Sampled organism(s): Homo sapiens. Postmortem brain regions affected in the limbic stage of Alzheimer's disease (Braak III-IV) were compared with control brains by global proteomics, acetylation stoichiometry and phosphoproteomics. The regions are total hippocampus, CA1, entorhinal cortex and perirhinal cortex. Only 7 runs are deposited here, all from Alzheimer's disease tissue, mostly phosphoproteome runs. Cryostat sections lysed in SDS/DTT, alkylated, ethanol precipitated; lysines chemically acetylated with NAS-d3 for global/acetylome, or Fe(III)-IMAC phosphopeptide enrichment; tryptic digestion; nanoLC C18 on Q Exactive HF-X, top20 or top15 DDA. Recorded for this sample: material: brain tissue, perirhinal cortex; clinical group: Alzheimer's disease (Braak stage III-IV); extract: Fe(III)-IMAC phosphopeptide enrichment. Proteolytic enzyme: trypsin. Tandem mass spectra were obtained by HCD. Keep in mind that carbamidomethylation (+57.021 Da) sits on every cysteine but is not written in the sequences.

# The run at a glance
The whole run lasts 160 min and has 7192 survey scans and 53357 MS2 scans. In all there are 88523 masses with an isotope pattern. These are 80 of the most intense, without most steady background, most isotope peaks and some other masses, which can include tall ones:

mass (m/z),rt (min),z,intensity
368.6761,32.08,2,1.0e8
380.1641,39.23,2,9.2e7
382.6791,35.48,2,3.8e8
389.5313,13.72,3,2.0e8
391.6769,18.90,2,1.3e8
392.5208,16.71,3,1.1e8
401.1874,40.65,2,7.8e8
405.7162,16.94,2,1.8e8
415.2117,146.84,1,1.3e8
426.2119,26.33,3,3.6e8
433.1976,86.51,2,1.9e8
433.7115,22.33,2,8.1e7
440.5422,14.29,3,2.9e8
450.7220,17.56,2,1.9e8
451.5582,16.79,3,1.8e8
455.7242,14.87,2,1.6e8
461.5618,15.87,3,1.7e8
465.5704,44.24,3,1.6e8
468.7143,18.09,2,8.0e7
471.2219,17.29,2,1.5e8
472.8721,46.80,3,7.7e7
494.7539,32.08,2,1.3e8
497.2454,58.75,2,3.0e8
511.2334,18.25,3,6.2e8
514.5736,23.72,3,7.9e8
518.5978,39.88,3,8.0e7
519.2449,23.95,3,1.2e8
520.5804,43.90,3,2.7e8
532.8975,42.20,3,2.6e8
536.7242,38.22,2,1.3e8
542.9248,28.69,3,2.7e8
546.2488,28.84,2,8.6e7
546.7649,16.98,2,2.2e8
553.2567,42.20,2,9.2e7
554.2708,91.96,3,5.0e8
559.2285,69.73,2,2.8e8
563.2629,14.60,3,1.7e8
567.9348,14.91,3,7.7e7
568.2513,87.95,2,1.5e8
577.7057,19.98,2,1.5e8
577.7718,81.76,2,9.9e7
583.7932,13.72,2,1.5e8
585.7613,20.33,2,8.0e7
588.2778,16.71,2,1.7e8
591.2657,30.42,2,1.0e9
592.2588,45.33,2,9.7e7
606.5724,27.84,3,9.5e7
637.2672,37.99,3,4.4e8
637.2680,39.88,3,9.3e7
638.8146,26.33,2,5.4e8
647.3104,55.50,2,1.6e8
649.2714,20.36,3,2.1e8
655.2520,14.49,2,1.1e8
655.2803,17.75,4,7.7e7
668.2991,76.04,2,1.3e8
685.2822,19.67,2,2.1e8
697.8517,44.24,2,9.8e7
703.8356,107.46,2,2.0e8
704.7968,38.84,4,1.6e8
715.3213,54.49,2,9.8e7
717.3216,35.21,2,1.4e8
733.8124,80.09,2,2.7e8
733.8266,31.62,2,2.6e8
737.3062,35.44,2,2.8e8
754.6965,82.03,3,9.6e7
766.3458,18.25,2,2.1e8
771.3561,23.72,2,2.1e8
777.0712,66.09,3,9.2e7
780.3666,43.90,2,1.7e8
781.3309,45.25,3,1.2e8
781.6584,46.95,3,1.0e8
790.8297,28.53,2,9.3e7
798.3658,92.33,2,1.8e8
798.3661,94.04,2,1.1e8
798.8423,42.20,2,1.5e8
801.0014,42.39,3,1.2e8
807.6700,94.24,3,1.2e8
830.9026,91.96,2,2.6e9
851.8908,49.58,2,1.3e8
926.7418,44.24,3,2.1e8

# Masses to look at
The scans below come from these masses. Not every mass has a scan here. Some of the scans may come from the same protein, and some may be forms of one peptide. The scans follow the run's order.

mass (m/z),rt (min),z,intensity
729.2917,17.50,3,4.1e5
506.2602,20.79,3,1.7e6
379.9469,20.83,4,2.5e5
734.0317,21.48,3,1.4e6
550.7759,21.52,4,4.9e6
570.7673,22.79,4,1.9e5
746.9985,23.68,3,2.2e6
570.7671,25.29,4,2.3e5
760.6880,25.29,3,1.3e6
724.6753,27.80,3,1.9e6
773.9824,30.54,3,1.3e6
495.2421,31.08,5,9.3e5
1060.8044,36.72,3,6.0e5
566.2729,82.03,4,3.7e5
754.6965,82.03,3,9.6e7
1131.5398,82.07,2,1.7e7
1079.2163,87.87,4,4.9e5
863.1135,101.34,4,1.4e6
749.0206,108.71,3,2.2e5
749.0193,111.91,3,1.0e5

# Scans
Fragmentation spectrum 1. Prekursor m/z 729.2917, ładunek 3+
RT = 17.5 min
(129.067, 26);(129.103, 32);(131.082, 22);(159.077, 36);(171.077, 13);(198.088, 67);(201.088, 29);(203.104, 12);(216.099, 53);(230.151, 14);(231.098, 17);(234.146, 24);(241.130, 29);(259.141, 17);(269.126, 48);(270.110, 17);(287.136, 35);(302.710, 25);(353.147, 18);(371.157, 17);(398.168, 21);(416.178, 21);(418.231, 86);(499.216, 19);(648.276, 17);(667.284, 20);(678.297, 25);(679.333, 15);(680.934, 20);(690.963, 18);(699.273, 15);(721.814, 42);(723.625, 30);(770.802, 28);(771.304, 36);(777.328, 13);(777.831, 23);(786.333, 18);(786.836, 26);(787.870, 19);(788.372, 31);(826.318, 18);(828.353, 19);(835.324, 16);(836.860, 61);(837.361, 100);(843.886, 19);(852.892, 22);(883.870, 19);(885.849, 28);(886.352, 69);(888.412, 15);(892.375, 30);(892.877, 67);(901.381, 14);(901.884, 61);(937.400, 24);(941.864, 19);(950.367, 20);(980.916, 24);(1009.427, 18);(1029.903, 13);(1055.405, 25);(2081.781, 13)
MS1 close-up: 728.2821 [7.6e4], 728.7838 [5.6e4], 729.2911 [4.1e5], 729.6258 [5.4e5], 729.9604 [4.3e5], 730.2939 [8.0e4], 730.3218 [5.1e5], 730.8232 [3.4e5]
Rank 1: AGSAETESATKAS[Phospho]TDNS[Phospho]PSSK - 0.60; alternatively AGSAETESATKAST[Phospho]DNS[Phospho]PSSK - 0.35
The doubt is over which residue is modified.
Source protein: Neuromodulin (GAP43, P17677)
Fragment assignments (best match): 234.146 y2 | 418.231 y4 | 699.273 y6 | 770.802 y14++ | 835.324 y15++ | 885.849 y16++ | 950.367 y17++ | 129.067 b2 | 216.099 b3 | 287.136 b4 | 416.178 b5 | 129.103 y1-H2O | 1055.405 y10-H3PO4 | 678.297 y13-H3PO4++ | 721.814 y14-H3PO4++ | 826.318 y15-H2O++ | 836.860 y16-H3PO4++ | 901.381 y17-H3PO4++ | 941.864 y17-NH3++ | 198.088 b3-H2O | 269.126 b4-H2O | 398.168 b5-H2O | 499.216 b6-H2O | 786.333 b9-H2O | 259.141 a4 | 131.082 internal SA-CO | 159.077 internal SA | 201.088 internal AE | 203.104 internal ET-CO | 230.151 internal TK | 231.098 internal ET | 771.304 y14++ 13C | 837.361 y16-H3PO4++ 13C

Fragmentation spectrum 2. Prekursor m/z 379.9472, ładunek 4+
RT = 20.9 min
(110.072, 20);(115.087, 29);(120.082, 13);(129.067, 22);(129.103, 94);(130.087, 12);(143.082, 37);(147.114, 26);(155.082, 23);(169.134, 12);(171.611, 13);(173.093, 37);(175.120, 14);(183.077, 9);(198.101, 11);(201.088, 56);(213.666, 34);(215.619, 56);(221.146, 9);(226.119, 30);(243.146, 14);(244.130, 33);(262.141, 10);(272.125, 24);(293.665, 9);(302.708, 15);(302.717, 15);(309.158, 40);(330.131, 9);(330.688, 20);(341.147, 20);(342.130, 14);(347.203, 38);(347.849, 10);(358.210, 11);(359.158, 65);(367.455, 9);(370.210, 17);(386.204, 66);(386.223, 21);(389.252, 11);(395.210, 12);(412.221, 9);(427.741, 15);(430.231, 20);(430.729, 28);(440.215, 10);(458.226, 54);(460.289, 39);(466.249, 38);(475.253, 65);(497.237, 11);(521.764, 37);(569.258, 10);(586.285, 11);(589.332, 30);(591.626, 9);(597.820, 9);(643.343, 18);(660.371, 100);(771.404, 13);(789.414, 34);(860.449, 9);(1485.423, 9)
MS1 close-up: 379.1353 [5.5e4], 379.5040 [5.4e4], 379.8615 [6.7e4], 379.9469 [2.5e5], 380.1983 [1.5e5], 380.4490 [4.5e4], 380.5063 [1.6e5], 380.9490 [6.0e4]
Rank 1: KDDVQAAEAEANKK - 0.99
Source protein: Neuromodulin (GAP43, P17677)
Fragment assignments: 147.114 y1 | 389.252 y3 | 460.289 y4 | 589.332 y5 | 660.371 y6 | 330.688 y6++ | 789.414 y7 | 395.210 y7++ | 860.449 y8 | 430.729 y8++ | 466.249 y9++ | 244.130 b2 | 359.158 b3 | 458.226 b4 | 586.285 b5 | 129.103 y1-H2O | 130.087 y1-NH3 | 643.343 y6-NH3 | 771.404 y7-H2O | 386.204 y7-H2O++ | 521.764 y10-NH3++ | 226.119 b2-H2O | 341.147 b3-H2O | 342.130 b3-NH3 | 440.215 b4-H2O | 569.258 b5-NH3 | 430.231 a4 | 115.087 internal AA-CO | 143.082 internal AA | 173.093 internal AE-CO | 183.077 internal AE-H2O | 201.088 internal AE | 243.146 internal NK | 272.125 internal AAE | 330.131 internal DDV | 370.210 internal VQAA

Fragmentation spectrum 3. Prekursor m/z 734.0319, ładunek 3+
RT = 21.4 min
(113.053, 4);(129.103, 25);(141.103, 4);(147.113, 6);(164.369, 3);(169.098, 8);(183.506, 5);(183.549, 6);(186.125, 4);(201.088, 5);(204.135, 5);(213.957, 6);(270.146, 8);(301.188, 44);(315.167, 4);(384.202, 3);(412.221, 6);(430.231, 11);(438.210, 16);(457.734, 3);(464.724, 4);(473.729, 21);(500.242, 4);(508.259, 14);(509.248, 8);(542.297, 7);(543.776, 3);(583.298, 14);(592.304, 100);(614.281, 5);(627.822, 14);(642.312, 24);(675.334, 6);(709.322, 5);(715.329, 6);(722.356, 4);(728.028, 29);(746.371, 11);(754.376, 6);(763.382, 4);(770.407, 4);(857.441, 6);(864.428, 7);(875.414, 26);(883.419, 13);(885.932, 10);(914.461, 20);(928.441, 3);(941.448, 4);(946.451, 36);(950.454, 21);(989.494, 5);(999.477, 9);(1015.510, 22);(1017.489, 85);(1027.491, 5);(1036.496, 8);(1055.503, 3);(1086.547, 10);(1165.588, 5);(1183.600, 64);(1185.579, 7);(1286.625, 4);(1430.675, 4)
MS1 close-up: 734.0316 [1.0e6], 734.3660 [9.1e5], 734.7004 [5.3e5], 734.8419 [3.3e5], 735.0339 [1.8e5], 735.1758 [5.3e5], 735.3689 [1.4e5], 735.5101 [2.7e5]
Rank 1: KGEGTTTAEAAPATGSKPDEPGK - 0.99
Source protein: Neuromodulin (GAP43, P17677)
Fragment assignments: 147.113 y1 | 204.135 y2 | 301.188 y3 | 430.231 y4 | 642.312 y6 | 770.407 y7 | 857.441 y8 | 914.461 y9 | 457.734 y9++ | 1015.510 y10 | 508.259 y10++ | 1086.547 y11 | 543.776 y11++ | 1183.600 y12 | 592.304 y12++ | 627.822 y13++ | 763.382 y16++ | 864.428 y18++ | 1036.496 y22++ | 186.125 b2 | 315.167 b3 | 675.334 b7 | 746.371 b8 | 875.414 b9 | 438.210 b9++ | 946.451 b10 | 473.729 b10++ | 1017.489 b11 | 509.248 b11++ | 1185.579 b13 | 1286.625 b14 | 1430.675 b16 | 885.932 b19++ | 950.454 b20++ | 1027.491 b22++ | 129.103 y1-H2O | 412.221 y4-H2O | 1165.588 y12-H2O | 583.298 y12-H2O++ | 754.376 y16-H2O++ | 169.098 b2-NH3 | 928.441 b10-H2O | 464.724 b10-H2O++ | 999.477 b11-H2O | 500.242 b11-H2O++ | 941.448 b20-H2O++ | 989.494 a11 | 728.028 parent-H2O+++ | 201.088 internal AE | 270.146 internal PAT | 542.297 internal PATGSK

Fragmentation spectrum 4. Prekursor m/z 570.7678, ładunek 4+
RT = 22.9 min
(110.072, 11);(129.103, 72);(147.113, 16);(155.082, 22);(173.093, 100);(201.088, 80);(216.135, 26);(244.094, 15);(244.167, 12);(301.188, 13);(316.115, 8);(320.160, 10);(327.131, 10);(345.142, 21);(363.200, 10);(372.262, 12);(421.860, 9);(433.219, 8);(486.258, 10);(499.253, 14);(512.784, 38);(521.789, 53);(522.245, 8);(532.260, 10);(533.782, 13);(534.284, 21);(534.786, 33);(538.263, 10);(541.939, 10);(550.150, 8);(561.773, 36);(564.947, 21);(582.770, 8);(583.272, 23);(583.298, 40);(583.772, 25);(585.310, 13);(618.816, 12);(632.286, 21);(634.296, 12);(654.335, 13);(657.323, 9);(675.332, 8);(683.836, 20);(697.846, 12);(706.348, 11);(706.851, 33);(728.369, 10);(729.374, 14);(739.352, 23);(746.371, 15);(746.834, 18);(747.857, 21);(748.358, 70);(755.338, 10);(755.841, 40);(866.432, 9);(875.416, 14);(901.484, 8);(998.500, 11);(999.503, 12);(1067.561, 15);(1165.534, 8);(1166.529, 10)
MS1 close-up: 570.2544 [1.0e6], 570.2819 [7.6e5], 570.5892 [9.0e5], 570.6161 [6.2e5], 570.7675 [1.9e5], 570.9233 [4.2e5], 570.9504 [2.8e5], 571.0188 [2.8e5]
Rank 1: KGEGTTTAEAAPAT[Phospho]GSKPDEPGK - 0.45; alternatively KGEGTTTAEAAPATGS[Phospho]KPDEPGK - 0.45
The doubt is over which residue is modified.
Source protein: Neuromodulin (GAP43, P17677)
Fragment assignments (best match): 147.113 y1 | 301.188 y3 | 632.286 y12++ | 421.860 y12+++ | 675.332 b7 | 746.371 b8 | 875.416 b9 | 129.103 y1-H2O | 499.253 y10-H3PO4++ | 583.298 y12-H3PO4++ | 618.816 y13-H3PO4++ | 654.335 y14-H3PO4++ | 657.323 b7-H2O

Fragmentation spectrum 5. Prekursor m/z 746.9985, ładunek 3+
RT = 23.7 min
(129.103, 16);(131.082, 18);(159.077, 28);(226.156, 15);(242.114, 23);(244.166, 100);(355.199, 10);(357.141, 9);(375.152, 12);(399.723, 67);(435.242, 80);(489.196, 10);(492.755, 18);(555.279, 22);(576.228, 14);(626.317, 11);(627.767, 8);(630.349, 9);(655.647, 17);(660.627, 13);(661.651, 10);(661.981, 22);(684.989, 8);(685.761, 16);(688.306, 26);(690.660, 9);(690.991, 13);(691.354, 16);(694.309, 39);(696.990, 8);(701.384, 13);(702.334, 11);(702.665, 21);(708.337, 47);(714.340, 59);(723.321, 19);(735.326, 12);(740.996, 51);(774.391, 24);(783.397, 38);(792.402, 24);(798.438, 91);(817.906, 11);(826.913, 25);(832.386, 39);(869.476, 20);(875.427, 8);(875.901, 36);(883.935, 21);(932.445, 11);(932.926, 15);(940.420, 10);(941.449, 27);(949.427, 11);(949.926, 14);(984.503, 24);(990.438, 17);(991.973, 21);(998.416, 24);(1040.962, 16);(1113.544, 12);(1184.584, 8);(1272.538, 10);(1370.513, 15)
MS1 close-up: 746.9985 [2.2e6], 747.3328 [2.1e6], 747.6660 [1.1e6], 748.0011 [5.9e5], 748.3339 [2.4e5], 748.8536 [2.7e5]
Rank 1: ASTDNSPSS[Phospho]KAEDAPAKEEPK - 0.90; alternatively ASTDNSPS[Phospho]SKAEDAPAKEEPK - 0.05
The doubt is over which residue is modified.
Source protein: Neuromodulin (GAP43, P17677)
Fragment assignments (best match): 244.166 y2 | 630.349 y5 | 701.384 y6 | 798.438 y7 | 399.723 y7++ | 869.476 y8 | 435.242 y8++ | 984.503 y9 | 492.755 y9++ | 1113.544 y10 | 1184.584 y11 | 832.386 y15++ | 875.901 y16++ | 932.926 y17++ | 990.438 y18++ | 660.627 y18+++ | 1040.962 y19++ | 694.309 y19+++ | 723.321 y20+++ | 159.077 b2 | 375.152 b4 | 489.196 b5 | 576.228 b6 | 1370.513 b13 | 685.761 b13++ | 998.416 b19++ | 129.103 y1-H2O | 226.156 y2-H2O | 355.199 y3-H2O | 691.354 y13-H3PO4++ | 783.397 y15-H3PO4++ | 826.913 y16-H3PO4++ | 883.935 y17-H3PO4++ | 941.449 y18-H3PO4++ | 991.973 y19-H3PO4++ | 242.114 b3-H2O | 357.141 b4-H2O | 1272.538 b13-H3PO4 | 949.427 b19-H3PO4++ | 131.082 a2 | 714.340 parent-H3PO4+++ | 740.996 parent-H2O+++ | 555.279 internal PAKEE | 949.926 b19-H3PO4++ 13C

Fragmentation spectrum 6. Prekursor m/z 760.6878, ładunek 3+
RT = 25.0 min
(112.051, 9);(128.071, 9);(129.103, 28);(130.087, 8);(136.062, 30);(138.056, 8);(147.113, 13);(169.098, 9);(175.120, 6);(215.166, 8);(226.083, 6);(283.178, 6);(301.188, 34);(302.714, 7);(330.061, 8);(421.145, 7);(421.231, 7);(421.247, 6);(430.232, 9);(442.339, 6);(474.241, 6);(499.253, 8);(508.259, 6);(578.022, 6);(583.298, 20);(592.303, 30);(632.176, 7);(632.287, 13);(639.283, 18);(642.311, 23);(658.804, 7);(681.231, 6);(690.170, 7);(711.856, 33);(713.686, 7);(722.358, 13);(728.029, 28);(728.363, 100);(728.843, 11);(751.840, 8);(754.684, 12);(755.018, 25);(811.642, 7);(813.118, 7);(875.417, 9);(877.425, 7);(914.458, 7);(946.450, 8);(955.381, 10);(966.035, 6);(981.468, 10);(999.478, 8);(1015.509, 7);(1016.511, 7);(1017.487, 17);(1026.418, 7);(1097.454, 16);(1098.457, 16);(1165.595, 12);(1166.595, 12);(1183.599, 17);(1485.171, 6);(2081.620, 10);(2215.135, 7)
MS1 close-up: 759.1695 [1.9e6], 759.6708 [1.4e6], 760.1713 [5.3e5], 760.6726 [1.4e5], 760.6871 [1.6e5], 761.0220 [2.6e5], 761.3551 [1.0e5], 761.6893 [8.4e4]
Rank 1: KGEGTTT[Phospho]AEAAPATGSKPDEPGK - 0.30; alternatively KGEGT[Phospho]TTAEAAPATGSKPDEPGK - 0.30; alternatively KGEGTT[Phospho]TAEAAPATGSKPDEPGK - 0.25
The doubt is over which residue is modified.
Source protein: Neuromodulin (GAP43, P17677)
Fragment assignments (best match): 147.113 y1 | 301.188 y3 | 430.232 y4 | 642.311 y6 | 914.458 y9 | 1015.509 y10 | 508.259 y10++ | 1183.599 y12 | 592.303 y12++ | 955.381 b9 | 1026.418 b10 | 1097.454 b11 | 129.103 y1-H2O | 130.087 y1-NH3 | 283.178 y3-H2O | 499.253 y10-H2O++ | 1165.595 y12-H2O | 583.298 y12-H2O++ | 169.098 b2-NH3 | 728.363 b8-H3PO4 | 999.478 b11-H3PO4 | 728.029 parent-H3PO4+++ | 754.684 parent-H2O+++ | 755.018 parent-NH3+++ | 1016.511 y10 13C | 1098.457 b11 13C | 1166.595 y12-H2O 13C

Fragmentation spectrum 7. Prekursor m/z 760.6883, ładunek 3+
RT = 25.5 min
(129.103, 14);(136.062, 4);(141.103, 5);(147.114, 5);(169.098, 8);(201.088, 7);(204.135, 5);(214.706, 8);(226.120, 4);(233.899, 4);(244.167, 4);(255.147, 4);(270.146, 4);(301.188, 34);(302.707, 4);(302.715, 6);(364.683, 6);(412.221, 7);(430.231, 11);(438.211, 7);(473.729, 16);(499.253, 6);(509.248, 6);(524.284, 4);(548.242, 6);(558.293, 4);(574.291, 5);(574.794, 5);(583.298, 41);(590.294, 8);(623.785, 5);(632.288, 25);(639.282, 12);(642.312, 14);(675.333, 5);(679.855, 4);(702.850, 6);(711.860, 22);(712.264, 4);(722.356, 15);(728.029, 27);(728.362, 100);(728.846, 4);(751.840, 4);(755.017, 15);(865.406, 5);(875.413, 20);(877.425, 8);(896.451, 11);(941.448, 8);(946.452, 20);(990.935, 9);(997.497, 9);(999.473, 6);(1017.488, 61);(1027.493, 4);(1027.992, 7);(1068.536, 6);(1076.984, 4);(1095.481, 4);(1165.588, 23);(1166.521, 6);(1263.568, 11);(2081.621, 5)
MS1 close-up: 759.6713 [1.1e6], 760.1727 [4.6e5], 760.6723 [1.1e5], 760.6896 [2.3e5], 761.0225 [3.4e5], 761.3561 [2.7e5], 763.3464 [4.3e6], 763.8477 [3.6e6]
Relative to scan 3, this peptide measures about 79.97 Da heavier. Shared peaks include that scan's b10++, b11, b11++, y1, y2, y3, y4 and y6. Moved by the same mass, divided by the ion's charge: scan 3's y10 to 1095.481, y10++ to 548.242, y11 to 1166.521, y12 to 1263.568, y12++ to 632.288.
Rank 1: KGEGTTTAEAAPATGS[Phospho]KPDEPGK - 0.90; alternatively KGEGTTTAEAAPAT[Phospho]GSKPDEPGK - 0.05
The doubt is over which residue is modified.
Source protein: Neuromodulin (GAP43, P17677)
Fragment assignments (best match): 147.114 y1 | 204.135 y2 | 301.188 y3 | 430.231 y4 | 642.312 y6 | 1095.481 y10 | 548.242 y10++ | 1166.521 y11 | 1263.568 y12 | 632.288 y12++ | 574.291 b6 | 675.333 b7 | 875.413 b9 | 438.211 b9++ | 946.452 b10 | 473.729 b10++ | 1017.488 b11 | 509.248 b11++ | 129.103 y1-H2O | 412.221 y4-H2O | 896.451 y9-H3PO4 | 997.497 y10-H3PO4 | 499.253 y10-H3PO4++ | 1068.536 y11-H3PO4 | 1165.588 y12-H3PO4 | 583.298 y12-H3PO4++ | 1027.493 y22-H3PO4++ | 169.098 b2-NH3 | 728.362 b8-H2O | 364.683 b8-H2O++ | 999.473 b11-H2O | 941.448 b20-H3PO4++ | 728.029 parent-H3PO4+++ | 755.017 parent-NH3+++ | 201.088 internal AE | 270.146 internal PAT | 1027.992 y22-H3PO4++ 13C

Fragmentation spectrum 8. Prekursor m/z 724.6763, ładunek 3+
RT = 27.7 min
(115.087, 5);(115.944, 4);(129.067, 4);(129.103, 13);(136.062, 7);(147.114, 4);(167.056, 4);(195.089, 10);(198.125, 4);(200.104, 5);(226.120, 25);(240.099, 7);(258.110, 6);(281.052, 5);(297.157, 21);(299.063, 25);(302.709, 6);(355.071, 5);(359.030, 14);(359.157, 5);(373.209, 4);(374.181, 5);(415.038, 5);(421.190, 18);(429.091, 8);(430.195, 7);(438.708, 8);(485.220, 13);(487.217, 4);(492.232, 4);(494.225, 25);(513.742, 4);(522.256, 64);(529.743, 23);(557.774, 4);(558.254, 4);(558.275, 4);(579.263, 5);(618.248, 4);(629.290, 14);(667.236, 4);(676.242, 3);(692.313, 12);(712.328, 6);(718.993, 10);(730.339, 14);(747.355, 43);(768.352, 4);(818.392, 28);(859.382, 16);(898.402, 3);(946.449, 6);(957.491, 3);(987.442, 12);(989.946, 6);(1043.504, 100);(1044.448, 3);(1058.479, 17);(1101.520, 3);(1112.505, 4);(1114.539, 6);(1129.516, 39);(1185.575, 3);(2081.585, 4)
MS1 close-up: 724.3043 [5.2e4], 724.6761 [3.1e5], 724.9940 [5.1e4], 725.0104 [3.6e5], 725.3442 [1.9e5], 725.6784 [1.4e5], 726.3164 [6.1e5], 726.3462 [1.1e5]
Rank 1: KGEGDAATEQAAPQAPASSEEK - 0.99
Source protein: Neuromodulin (GAP43, P17677)
Fragment assignments: 147.114 y1 | 492.232 y4 | 579.263 y5 | 747.355 y7 | 374.181 y7++ | 818.392 y8 | 946.449 y9 | 1043.504 y10 | 522.256 y10++ | 1114.539 y11 | 557.774 y11++ | 1185.575 y12 | 487.217 b5 | 558.254 b6 | 629.290 b7 | 730.339 b8 | 859.382 b9 | 430.195 b9++ | 987.442 b10 | 494.225 b10++ | 1058.479 b11 | 529.743 b11++ | 1129.516 b12 | 129.103 y1-H2O | 513.742 y10-NH3++ | 297.157 b3-H2O | 712.328 b8-H2O | 421.190 b9-H2O++ | 485.220 b10-H2O++ | 1101.520 a12 | 198.125 internal PQ-CO | 200.104 internal QA | 226.120 internal PQ | 240.099 internal EQ-H2O | 258.110 internal EQ | 359.157 internal TEQ | 558.275 y11++ 13C

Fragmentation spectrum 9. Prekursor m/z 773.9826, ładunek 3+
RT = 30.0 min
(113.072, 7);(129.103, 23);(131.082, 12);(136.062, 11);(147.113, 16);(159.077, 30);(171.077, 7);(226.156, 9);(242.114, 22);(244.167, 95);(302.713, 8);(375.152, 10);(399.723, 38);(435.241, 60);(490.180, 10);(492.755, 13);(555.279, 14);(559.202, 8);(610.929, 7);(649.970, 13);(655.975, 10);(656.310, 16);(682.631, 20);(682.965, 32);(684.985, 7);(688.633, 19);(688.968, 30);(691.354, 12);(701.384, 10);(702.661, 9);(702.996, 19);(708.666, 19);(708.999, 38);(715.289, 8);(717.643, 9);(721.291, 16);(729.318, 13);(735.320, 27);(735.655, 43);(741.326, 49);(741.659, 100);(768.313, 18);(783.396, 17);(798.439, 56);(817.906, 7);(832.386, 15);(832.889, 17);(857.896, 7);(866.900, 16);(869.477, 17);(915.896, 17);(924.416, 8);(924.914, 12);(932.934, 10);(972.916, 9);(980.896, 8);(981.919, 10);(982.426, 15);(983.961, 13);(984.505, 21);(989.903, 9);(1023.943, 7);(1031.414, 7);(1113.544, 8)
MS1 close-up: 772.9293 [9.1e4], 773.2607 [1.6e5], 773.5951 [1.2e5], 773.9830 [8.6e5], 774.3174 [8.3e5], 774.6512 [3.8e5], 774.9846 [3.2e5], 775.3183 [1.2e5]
Compared with scan 5, this peptide measures about 80.95 Da heavier. The peaks in common include that scan's y7, y7++, y8, y8++, y9, y9++, y10 and y15++. Shifted by that mass, divided by the ion's charge: that scan's y19+++ to 721.291.
Rank 1: ASTDN[Deamidated]S[Phospho]PSS[Phospho]KAEDAPAKEEPK - 0.90
Source protein: Neuromodulin (GAP43, P17677)
Fragment assignments: 147.113 y1 | 244.167 y2 | 701.384 y6 | 798.439 y7 | 399.723 y7++ | 869.477 y8 | 435.241 y8++ | 984.505 y9 | 492.755 y9++ | 1113.544 y10 | 832.386 y15++ | 721.291 y19+++ | 159.077 b2 | 375.152 b4 | 490.180 b5 | 129.103 y1-H2O | 226.156 y2-H2O | 691.354 y13-H3PO4++ | 783.396 y15-H3PO4++ | 866.900 y16-H3PO4++ | 924.416 y17-H3PO4++ | 981.919 y18-H3PO4++ | 242.114 b3-H2O | 559.202 b6-H3PO4 | 989.903 b19-H3PO4++ | 131.082 a2 | 741.326 parent-H3PO4+++ | 768.313 parent-NH3+++ | 555.279 internal PAKEE | 741.659 parent-H3PO4+++ 13C | 832.889 y15++ 13C | 924.914 y17-H3PO4++ 13C | 982.426 y18-H3PO4++ 13C

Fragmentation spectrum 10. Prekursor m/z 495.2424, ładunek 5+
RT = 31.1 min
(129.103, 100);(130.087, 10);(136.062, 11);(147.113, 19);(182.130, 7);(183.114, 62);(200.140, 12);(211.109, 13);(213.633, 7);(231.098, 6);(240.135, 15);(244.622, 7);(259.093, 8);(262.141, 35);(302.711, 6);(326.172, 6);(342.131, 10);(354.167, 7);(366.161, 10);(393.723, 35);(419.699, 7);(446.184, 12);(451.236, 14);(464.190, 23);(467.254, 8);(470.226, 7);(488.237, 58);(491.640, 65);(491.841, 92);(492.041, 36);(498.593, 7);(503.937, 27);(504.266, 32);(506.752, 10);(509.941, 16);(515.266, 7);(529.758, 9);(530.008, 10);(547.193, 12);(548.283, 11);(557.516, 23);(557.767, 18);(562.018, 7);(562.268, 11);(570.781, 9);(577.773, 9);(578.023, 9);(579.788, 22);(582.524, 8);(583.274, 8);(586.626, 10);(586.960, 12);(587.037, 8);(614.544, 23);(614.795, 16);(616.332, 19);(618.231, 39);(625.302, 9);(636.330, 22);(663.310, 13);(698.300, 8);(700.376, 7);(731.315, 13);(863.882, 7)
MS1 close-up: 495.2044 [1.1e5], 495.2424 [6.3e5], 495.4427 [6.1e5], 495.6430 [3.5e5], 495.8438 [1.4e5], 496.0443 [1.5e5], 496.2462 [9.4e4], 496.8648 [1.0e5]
Rank 1: QVEKN[Deamidated]DDDQKIEQDGIKPEDK - 0.85; alternatively Q[Deamidated]VEKNDDDQKIEQDGIKPEDK - 0.10
The doubt is over which residue is modified.
Source protein: Neuromodulin (GAP43, P17677)
Fragment assignments (best match): 147.113 y1 | 262.141 y2 | 488.237 y4 | 244.622 y4++ | 616.332 y5 | 393.723 y7++ | 451.236 y8++ | 515.266 y9++ | 579.788 y10++ | 636.330 y11++ | 700.376 y12++ | 467.254 y12+++ | 509.941 y13+++ | 548.283 y14+++ | 586.626 y15+++ | 663.310 y17+++ | 129.103 y1-H2O | 130.087 y1-NH3 | 470.226 y4-H2O | 506.752 y9-NH3++ | 570.781 y10-H2O++ | 211.109 b2-NH3 | 583.274 b5-NH3 | 698.300 b6-NH3 | 464.190 b8-H2O++ | 863.882 b15-NH3++ | 200.140 a2 | 491.640 parent-H2O^5 | 491.841 parent-NH3^5 | 342.131 internal PED | 492.041 parent-NH3^5 13C | 586.960 y15+++ 13C

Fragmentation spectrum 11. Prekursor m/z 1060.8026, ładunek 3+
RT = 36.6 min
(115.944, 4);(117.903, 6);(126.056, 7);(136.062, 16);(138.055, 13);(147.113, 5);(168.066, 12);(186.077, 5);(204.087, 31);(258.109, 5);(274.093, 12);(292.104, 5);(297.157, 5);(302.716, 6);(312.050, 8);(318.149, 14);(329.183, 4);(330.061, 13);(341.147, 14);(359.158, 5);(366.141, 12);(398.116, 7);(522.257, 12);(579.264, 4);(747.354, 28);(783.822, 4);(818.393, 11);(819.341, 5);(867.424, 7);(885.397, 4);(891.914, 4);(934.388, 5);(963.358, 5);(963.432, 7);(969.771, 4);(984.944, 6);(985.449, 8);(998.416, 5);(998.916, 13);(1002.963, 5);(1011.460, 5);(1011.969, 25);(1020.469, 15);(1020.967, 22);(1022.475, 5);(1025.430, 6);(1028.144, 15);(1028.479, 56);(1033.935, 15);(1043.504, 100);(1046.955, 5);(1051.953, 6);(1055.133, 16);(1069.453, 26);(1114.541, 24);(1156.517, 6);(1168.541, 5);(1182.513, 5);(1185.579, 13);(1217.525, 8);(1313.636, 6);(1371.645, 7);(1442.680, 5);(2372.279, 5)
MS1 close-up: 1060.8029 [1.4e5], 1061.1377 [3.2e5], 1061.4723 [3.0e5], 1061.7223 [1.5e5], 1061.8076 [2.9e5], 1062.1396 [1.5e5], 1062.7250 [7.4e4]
Rank 1: AGET[Phospho]PSEEKKGEGDAATEQAAPQAPASSEEK - 0.45; alternatively AGETPS[Phospho]EEKKGEGDAATEQAAPQAPASSEEK - 0.45
The doubt is over which residue is modified.
Source protein: Neuromodulin (GAP43, P17677)
Fragment assignments (best match): 147.113 y1 | 579.264 y5 | 747.354 y7 | 818.393 y8 | 1043.504 y10 | 522.257 y10++ | 1114.541 y11 | 1185.579 y12 | 1313.636 y13 | 1442.680 y14 | 1371.645 y27++ | 258.109 b3 | 783.822 b15++ | 819.341 b16++ | 934.388 b18++ | 998.416 b19++ | 1033.935 b20++ | 1069.453 b21++ | 1217.525 b24++ | 1168.541 y12-NH3 | 891.914 y18-H2O++ | 341.147 b4-H3PO4 | 885.397 b18-H3PO4++ | 984.944 b20-H3PO4++ | 1025.430 b20-NH3++ | 1020.469 b21-H3PO4++ | 1028.144 parent-H3PO4+++ | 1055.133 parent-NH3+++ | 297.157 internal APQ | 359.158 internal TEQ | 985.449 b20-H3PO4++ 13C | 1020.967 b21-H3PO4++ 13C

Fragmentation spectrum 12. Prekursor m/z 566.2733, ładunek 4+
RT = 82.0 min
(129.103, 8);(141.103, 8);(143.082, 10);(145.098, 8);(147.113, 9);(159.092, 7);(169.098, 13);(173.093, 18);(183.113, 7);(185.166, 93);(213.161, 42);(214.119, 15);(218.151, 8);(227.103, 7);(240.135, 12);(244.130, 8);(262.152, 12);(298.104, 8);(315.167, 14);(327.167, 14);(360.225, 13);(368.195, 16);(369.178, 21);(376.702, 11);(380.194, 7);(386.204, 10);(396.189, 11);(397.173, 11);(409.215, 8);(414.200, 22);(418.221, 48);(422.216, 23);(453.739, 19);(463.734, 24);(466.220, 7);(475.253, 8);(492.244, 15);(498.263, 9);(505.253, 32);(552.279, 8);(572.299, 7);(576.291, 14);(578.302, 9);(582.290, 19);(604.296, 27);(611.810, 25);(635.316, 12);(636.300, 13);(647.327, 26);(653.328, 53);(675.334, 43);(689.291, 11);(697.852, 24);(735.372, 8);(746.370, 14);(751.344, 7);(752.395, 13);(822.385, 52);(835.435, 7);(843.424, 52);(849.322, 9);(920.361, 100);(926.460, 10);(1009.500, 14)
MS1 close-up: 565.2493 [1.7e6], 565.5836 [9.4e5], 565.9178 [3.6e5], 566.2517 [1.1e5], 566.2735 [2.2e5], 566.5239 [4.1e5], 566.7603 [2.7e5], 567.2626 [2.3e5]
Rank 1: QADVPAAVTAAAATT[Phospho]PAAEDAAAK - 0.95
Source protein: Neuromodulin (GAP43, P17677)
Fragment assignments: 147.113 y1 | 218.151 y2 | 145.098 y3++ | 360.225 y4 | 475.253 y5 | 604.296 y6 | 675.334 y7 | 746.370 y8 | 843.424 y9 | 422.216 y9++ | 414.200 b4 | 582.290 b6 | 653.328 b7 | 752.395 b8 | 129.103 y1-H2O | 926.460 y10-H3PO4 | 463.734 y10-H3PO4++ | 298.104 b3-NH3 | 396.189 b4-H2O | 397.173 b4-NH3 | 635.316 b7-H2O | 636.300 b7-NH3 | 735.372 b8-NH3 | 835.435 b9-H2O | 386.204 a4 | 214.119 internal AAA | 240.135 internal PAA | 244.130 internal TAA | 315.167 internal TAAA | 369.178 internal PAAE

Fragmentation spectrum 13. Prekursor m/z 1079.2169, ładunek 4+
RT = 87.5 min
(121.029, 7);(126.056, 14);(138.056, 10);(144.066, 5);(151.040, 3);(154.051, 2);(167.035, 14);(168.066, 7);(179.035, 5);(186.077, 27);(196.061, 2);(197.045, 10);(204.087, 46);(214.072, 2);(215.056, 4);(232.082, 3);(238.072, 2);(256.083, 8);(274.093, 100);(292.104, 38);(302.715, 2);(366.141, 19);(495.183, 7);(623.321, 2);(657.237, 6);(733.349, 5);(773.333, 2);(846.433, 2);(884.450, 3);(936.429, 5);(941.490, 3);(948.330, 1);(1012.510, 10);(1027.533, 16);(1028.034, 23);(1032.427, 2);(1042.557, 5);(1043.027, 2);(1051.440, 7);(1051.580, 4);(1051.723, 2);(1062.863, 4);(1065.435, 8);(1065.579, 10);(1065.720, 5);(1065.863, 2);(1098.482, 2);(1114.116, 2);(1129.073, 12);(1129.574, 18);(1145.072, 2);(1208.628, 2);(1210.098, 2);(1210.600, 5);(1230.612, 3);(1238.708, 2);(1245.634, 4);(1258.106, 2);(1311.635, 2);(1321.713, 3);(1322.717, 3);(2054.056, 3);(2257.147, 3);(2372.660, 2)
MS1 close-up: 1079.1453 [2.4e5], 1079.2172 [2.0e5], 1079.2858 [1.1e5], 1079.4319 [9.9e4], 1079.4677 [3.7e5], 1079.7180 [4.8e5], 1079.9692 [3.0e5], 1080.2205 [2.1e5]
Rank 1: no confident match

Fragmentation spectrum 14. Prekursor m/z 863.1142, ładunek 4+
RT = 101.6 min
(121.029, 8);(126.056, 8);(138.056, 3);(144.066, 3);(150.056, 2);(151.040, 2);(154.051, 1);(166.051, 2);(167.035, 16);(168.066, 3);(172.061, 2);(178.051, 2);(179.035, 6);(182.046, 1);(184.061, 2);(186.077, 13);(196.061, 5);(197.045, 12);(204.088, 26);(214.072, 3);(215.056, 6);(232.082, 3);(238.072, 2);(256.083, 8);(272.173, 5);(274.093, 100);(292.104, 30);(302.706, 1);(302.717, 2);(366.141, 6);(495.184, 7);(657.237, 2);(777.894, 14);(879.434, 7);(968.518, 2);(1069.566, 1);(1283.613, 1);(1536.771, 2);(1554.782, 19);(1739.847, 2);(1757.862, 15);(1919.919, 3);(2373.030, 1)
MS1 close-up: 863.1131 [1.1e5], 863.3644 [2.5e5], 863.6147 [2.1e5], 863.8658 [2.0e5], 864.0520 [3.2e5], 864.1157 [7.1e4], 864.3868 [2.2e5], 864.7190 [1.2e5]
Rank 1: not identified

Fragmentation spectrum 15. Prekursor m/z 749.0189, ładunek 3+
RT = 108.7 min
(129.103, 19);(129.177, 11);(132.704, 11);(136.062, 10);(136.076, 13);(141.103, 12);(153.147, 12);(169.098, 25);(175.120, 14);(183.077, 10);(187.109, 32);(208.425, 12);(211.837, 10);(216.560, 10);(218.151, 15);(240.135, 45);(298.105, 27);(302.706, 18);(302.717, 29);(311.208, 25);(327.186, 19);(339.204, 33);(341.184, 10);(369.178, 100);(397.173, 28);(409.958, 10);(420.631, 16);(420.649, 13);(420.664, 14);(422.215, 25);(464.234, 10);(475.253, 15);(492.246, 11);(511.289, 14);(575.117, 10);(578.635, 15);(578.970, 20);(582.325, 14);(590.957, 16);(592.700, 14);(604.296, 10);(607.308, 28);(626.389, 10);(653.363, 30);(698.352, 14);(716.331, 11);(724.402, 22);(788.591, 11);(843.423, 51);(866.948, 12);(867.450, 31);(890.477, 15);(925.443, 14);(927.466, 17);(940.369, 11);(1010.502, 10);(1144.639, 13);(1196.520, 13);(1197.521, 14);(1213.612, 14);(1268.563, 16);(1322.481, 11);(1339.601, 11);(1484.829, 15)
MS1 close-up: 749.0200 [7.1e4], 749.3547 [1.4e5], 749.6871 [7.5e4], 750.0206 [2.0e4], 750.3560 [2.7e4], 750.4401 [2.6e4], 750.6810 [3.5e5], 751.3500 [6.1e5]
Relative to scan 12, this peptide measures about 17.03 Da lighter. Recurring here: scan 12's y2, y5, y6, y9 and y9++. Shifted by that mass: that scan's b4 to 397.173.
Rank 1: [Gln->pyro-Glu]-QADVPAAVTAAAATT[Phospho]PAAEDAAAK - 0.55; alternatively [Gln->pyro-Glu]-QADVPAAVTAAAAT[Phospho]TPAAEDAAAK - 0.25; alternatively [Gln->pyro-Glu]-QADVPAAVT[Phospho]AAAATTPAAEDAAAK - 0.05
The doubt is over which residue is modified.
Source protein: Neuromodulin (GAP43, P17677)
Fragment assignments (best match): 218.151 y2 | 475.253 y5 | 604.296 y6 | 843.423 y9 | 422.215 y9++ | 1196.520 y12 | 183.077 b2 | 298.105 b3 | 397.173 b4 | 129.103 y1-H2O | 369.178 a4 | 1197.521 y12 13C

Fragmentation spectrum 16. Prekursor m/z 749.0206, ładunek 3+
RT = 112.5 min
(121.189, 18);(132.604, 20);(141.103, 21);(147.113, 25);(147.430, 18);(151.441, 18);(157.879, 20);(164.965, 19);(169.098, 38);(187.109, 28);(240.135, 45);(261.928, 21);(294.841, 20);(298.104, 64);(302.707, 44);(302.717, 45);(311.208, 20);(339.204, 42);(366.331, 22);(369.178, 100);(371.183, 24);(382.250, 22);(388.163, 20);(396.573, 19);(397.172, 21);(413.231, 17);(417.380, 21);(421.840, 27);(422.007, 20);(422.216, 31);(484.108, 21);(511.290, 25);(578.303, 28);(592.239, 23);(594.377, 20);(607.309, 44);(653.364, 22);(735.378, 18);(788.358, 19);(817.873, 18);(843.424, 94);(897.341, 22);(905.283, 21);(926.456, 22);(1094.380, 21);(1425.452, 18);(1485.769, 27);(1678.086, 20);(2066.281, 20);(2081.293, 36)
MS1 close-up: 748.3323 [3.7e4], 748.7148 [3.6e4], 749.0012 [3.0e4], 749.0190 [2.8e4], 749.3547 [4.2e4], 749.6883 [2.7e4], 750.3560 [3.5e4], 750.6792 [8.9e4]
Relative to scan 12, the neutral mass is about 17.02 Da lighter. The peaks in common include scan 12's y1, y9 and y9++. Shifted by that mass: that scan's b4 to 397.172.
Rank 1: [Gln->pyro-Glu]-QADVPAAVTAAAATT[Phospho]PAAEDAAAK - 0.80; alternatively [Gln->pyro-Glu]-QADVPAAVTAAAAT[Phospho]TPAAEDAAAK - 0.05
The doubt is over which residue is modified.
Source protein: Neuromodulin (GAP43, P17677)
Fragment assignments (best match): 147.113 y1 | 843.424 y9 | 422.216 y9++ | 298.104 b3 | 397.172 b4 | 926.456 y10-H3PO4 | 369.178 a4

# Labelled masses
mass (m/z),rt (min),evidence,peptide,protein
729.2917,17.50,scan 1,AGSAETESATKAS[Phospho]TDNS[Phospho]PSSK (site uncertain),GAP43
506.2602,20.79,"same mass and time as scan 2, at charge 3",KDDVQAAEAEANKK,GAP43
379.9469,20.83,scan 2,KDDVQAAEAEANKK,GAP43
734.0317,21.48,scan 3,KGEGTTTAEAAPATGSKPDEPGK,GAP43
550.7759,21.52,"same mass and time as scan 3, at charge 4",KGEGTTTAEAAPATGSKPDEPGK,GAP43
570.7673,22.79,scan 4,KGEGTTTAEAAPAT[Phospho]GSKPDEPGK (site uncertain),GAP43
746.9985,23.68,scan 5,ASTDNSPSS[Phospho]KAEDAPAKEEPK (site uncertain),GAP43
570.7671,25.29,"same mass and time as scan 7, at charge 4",KGEGTTTAEAAPATGS[Phospho]KPDEPGK (site uncertain),GAP43
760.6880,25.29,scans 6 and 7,KGEGTTTAEAAPATGS[Phospho]KPDEPGK (site uncertain),GAP43
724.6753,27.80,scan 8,KGEGDAATEQAAPQAPASSEEK,GAP43
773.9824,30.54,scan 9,ASTDN[Deamidated]S[Phospho]PSS[Phospho]KAEDAPAKEEPK,GAP43
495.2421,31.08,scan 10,QVEKN[Deamidated]DDDQKIEQDGIKPEDK (site uncertain),GAP43
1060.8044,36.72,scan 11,AGET[Phospho]PSEEKKGEGDAATEQAAPQAPASSEEK (site uncertain),GAP43
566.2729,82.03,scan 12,QADVPAAVTAAAATT[Phospho]PAAEDAAAK,GAP43
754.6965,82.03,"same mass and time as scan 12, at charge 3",QADVPAAVTAAAATT[Phospho]PAAEDAAAK,GAP43
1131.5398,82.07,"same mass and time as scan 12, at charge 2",QADVPAAVTAAAATT[Phospho]PAAEDAAAK,GAP43
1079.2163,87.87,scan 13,unlabelled,-
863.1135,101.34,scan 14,unlabelled,-
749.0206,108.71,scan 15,[Gln->pyro-Glu]-QADVPAAVTAAAATT[Phospho]PAAEDAAAK (site uncertain),GAP43
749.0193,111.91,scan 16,[Gln->pyro-Glu]-QADVPAAVTAAAATT[Phospho]PAAEDAAAK (site uncertain),GAP43

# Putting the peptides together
- Scans 1, 2, 3, 4, 5, 6, 7, 8, 9, 10, 11, 12, 15 and 16: 8 peptides of Neuromodulin (GAP43, P17677). These scans cover residues 10-30, 56-69 and 81-190 of its 238 residues.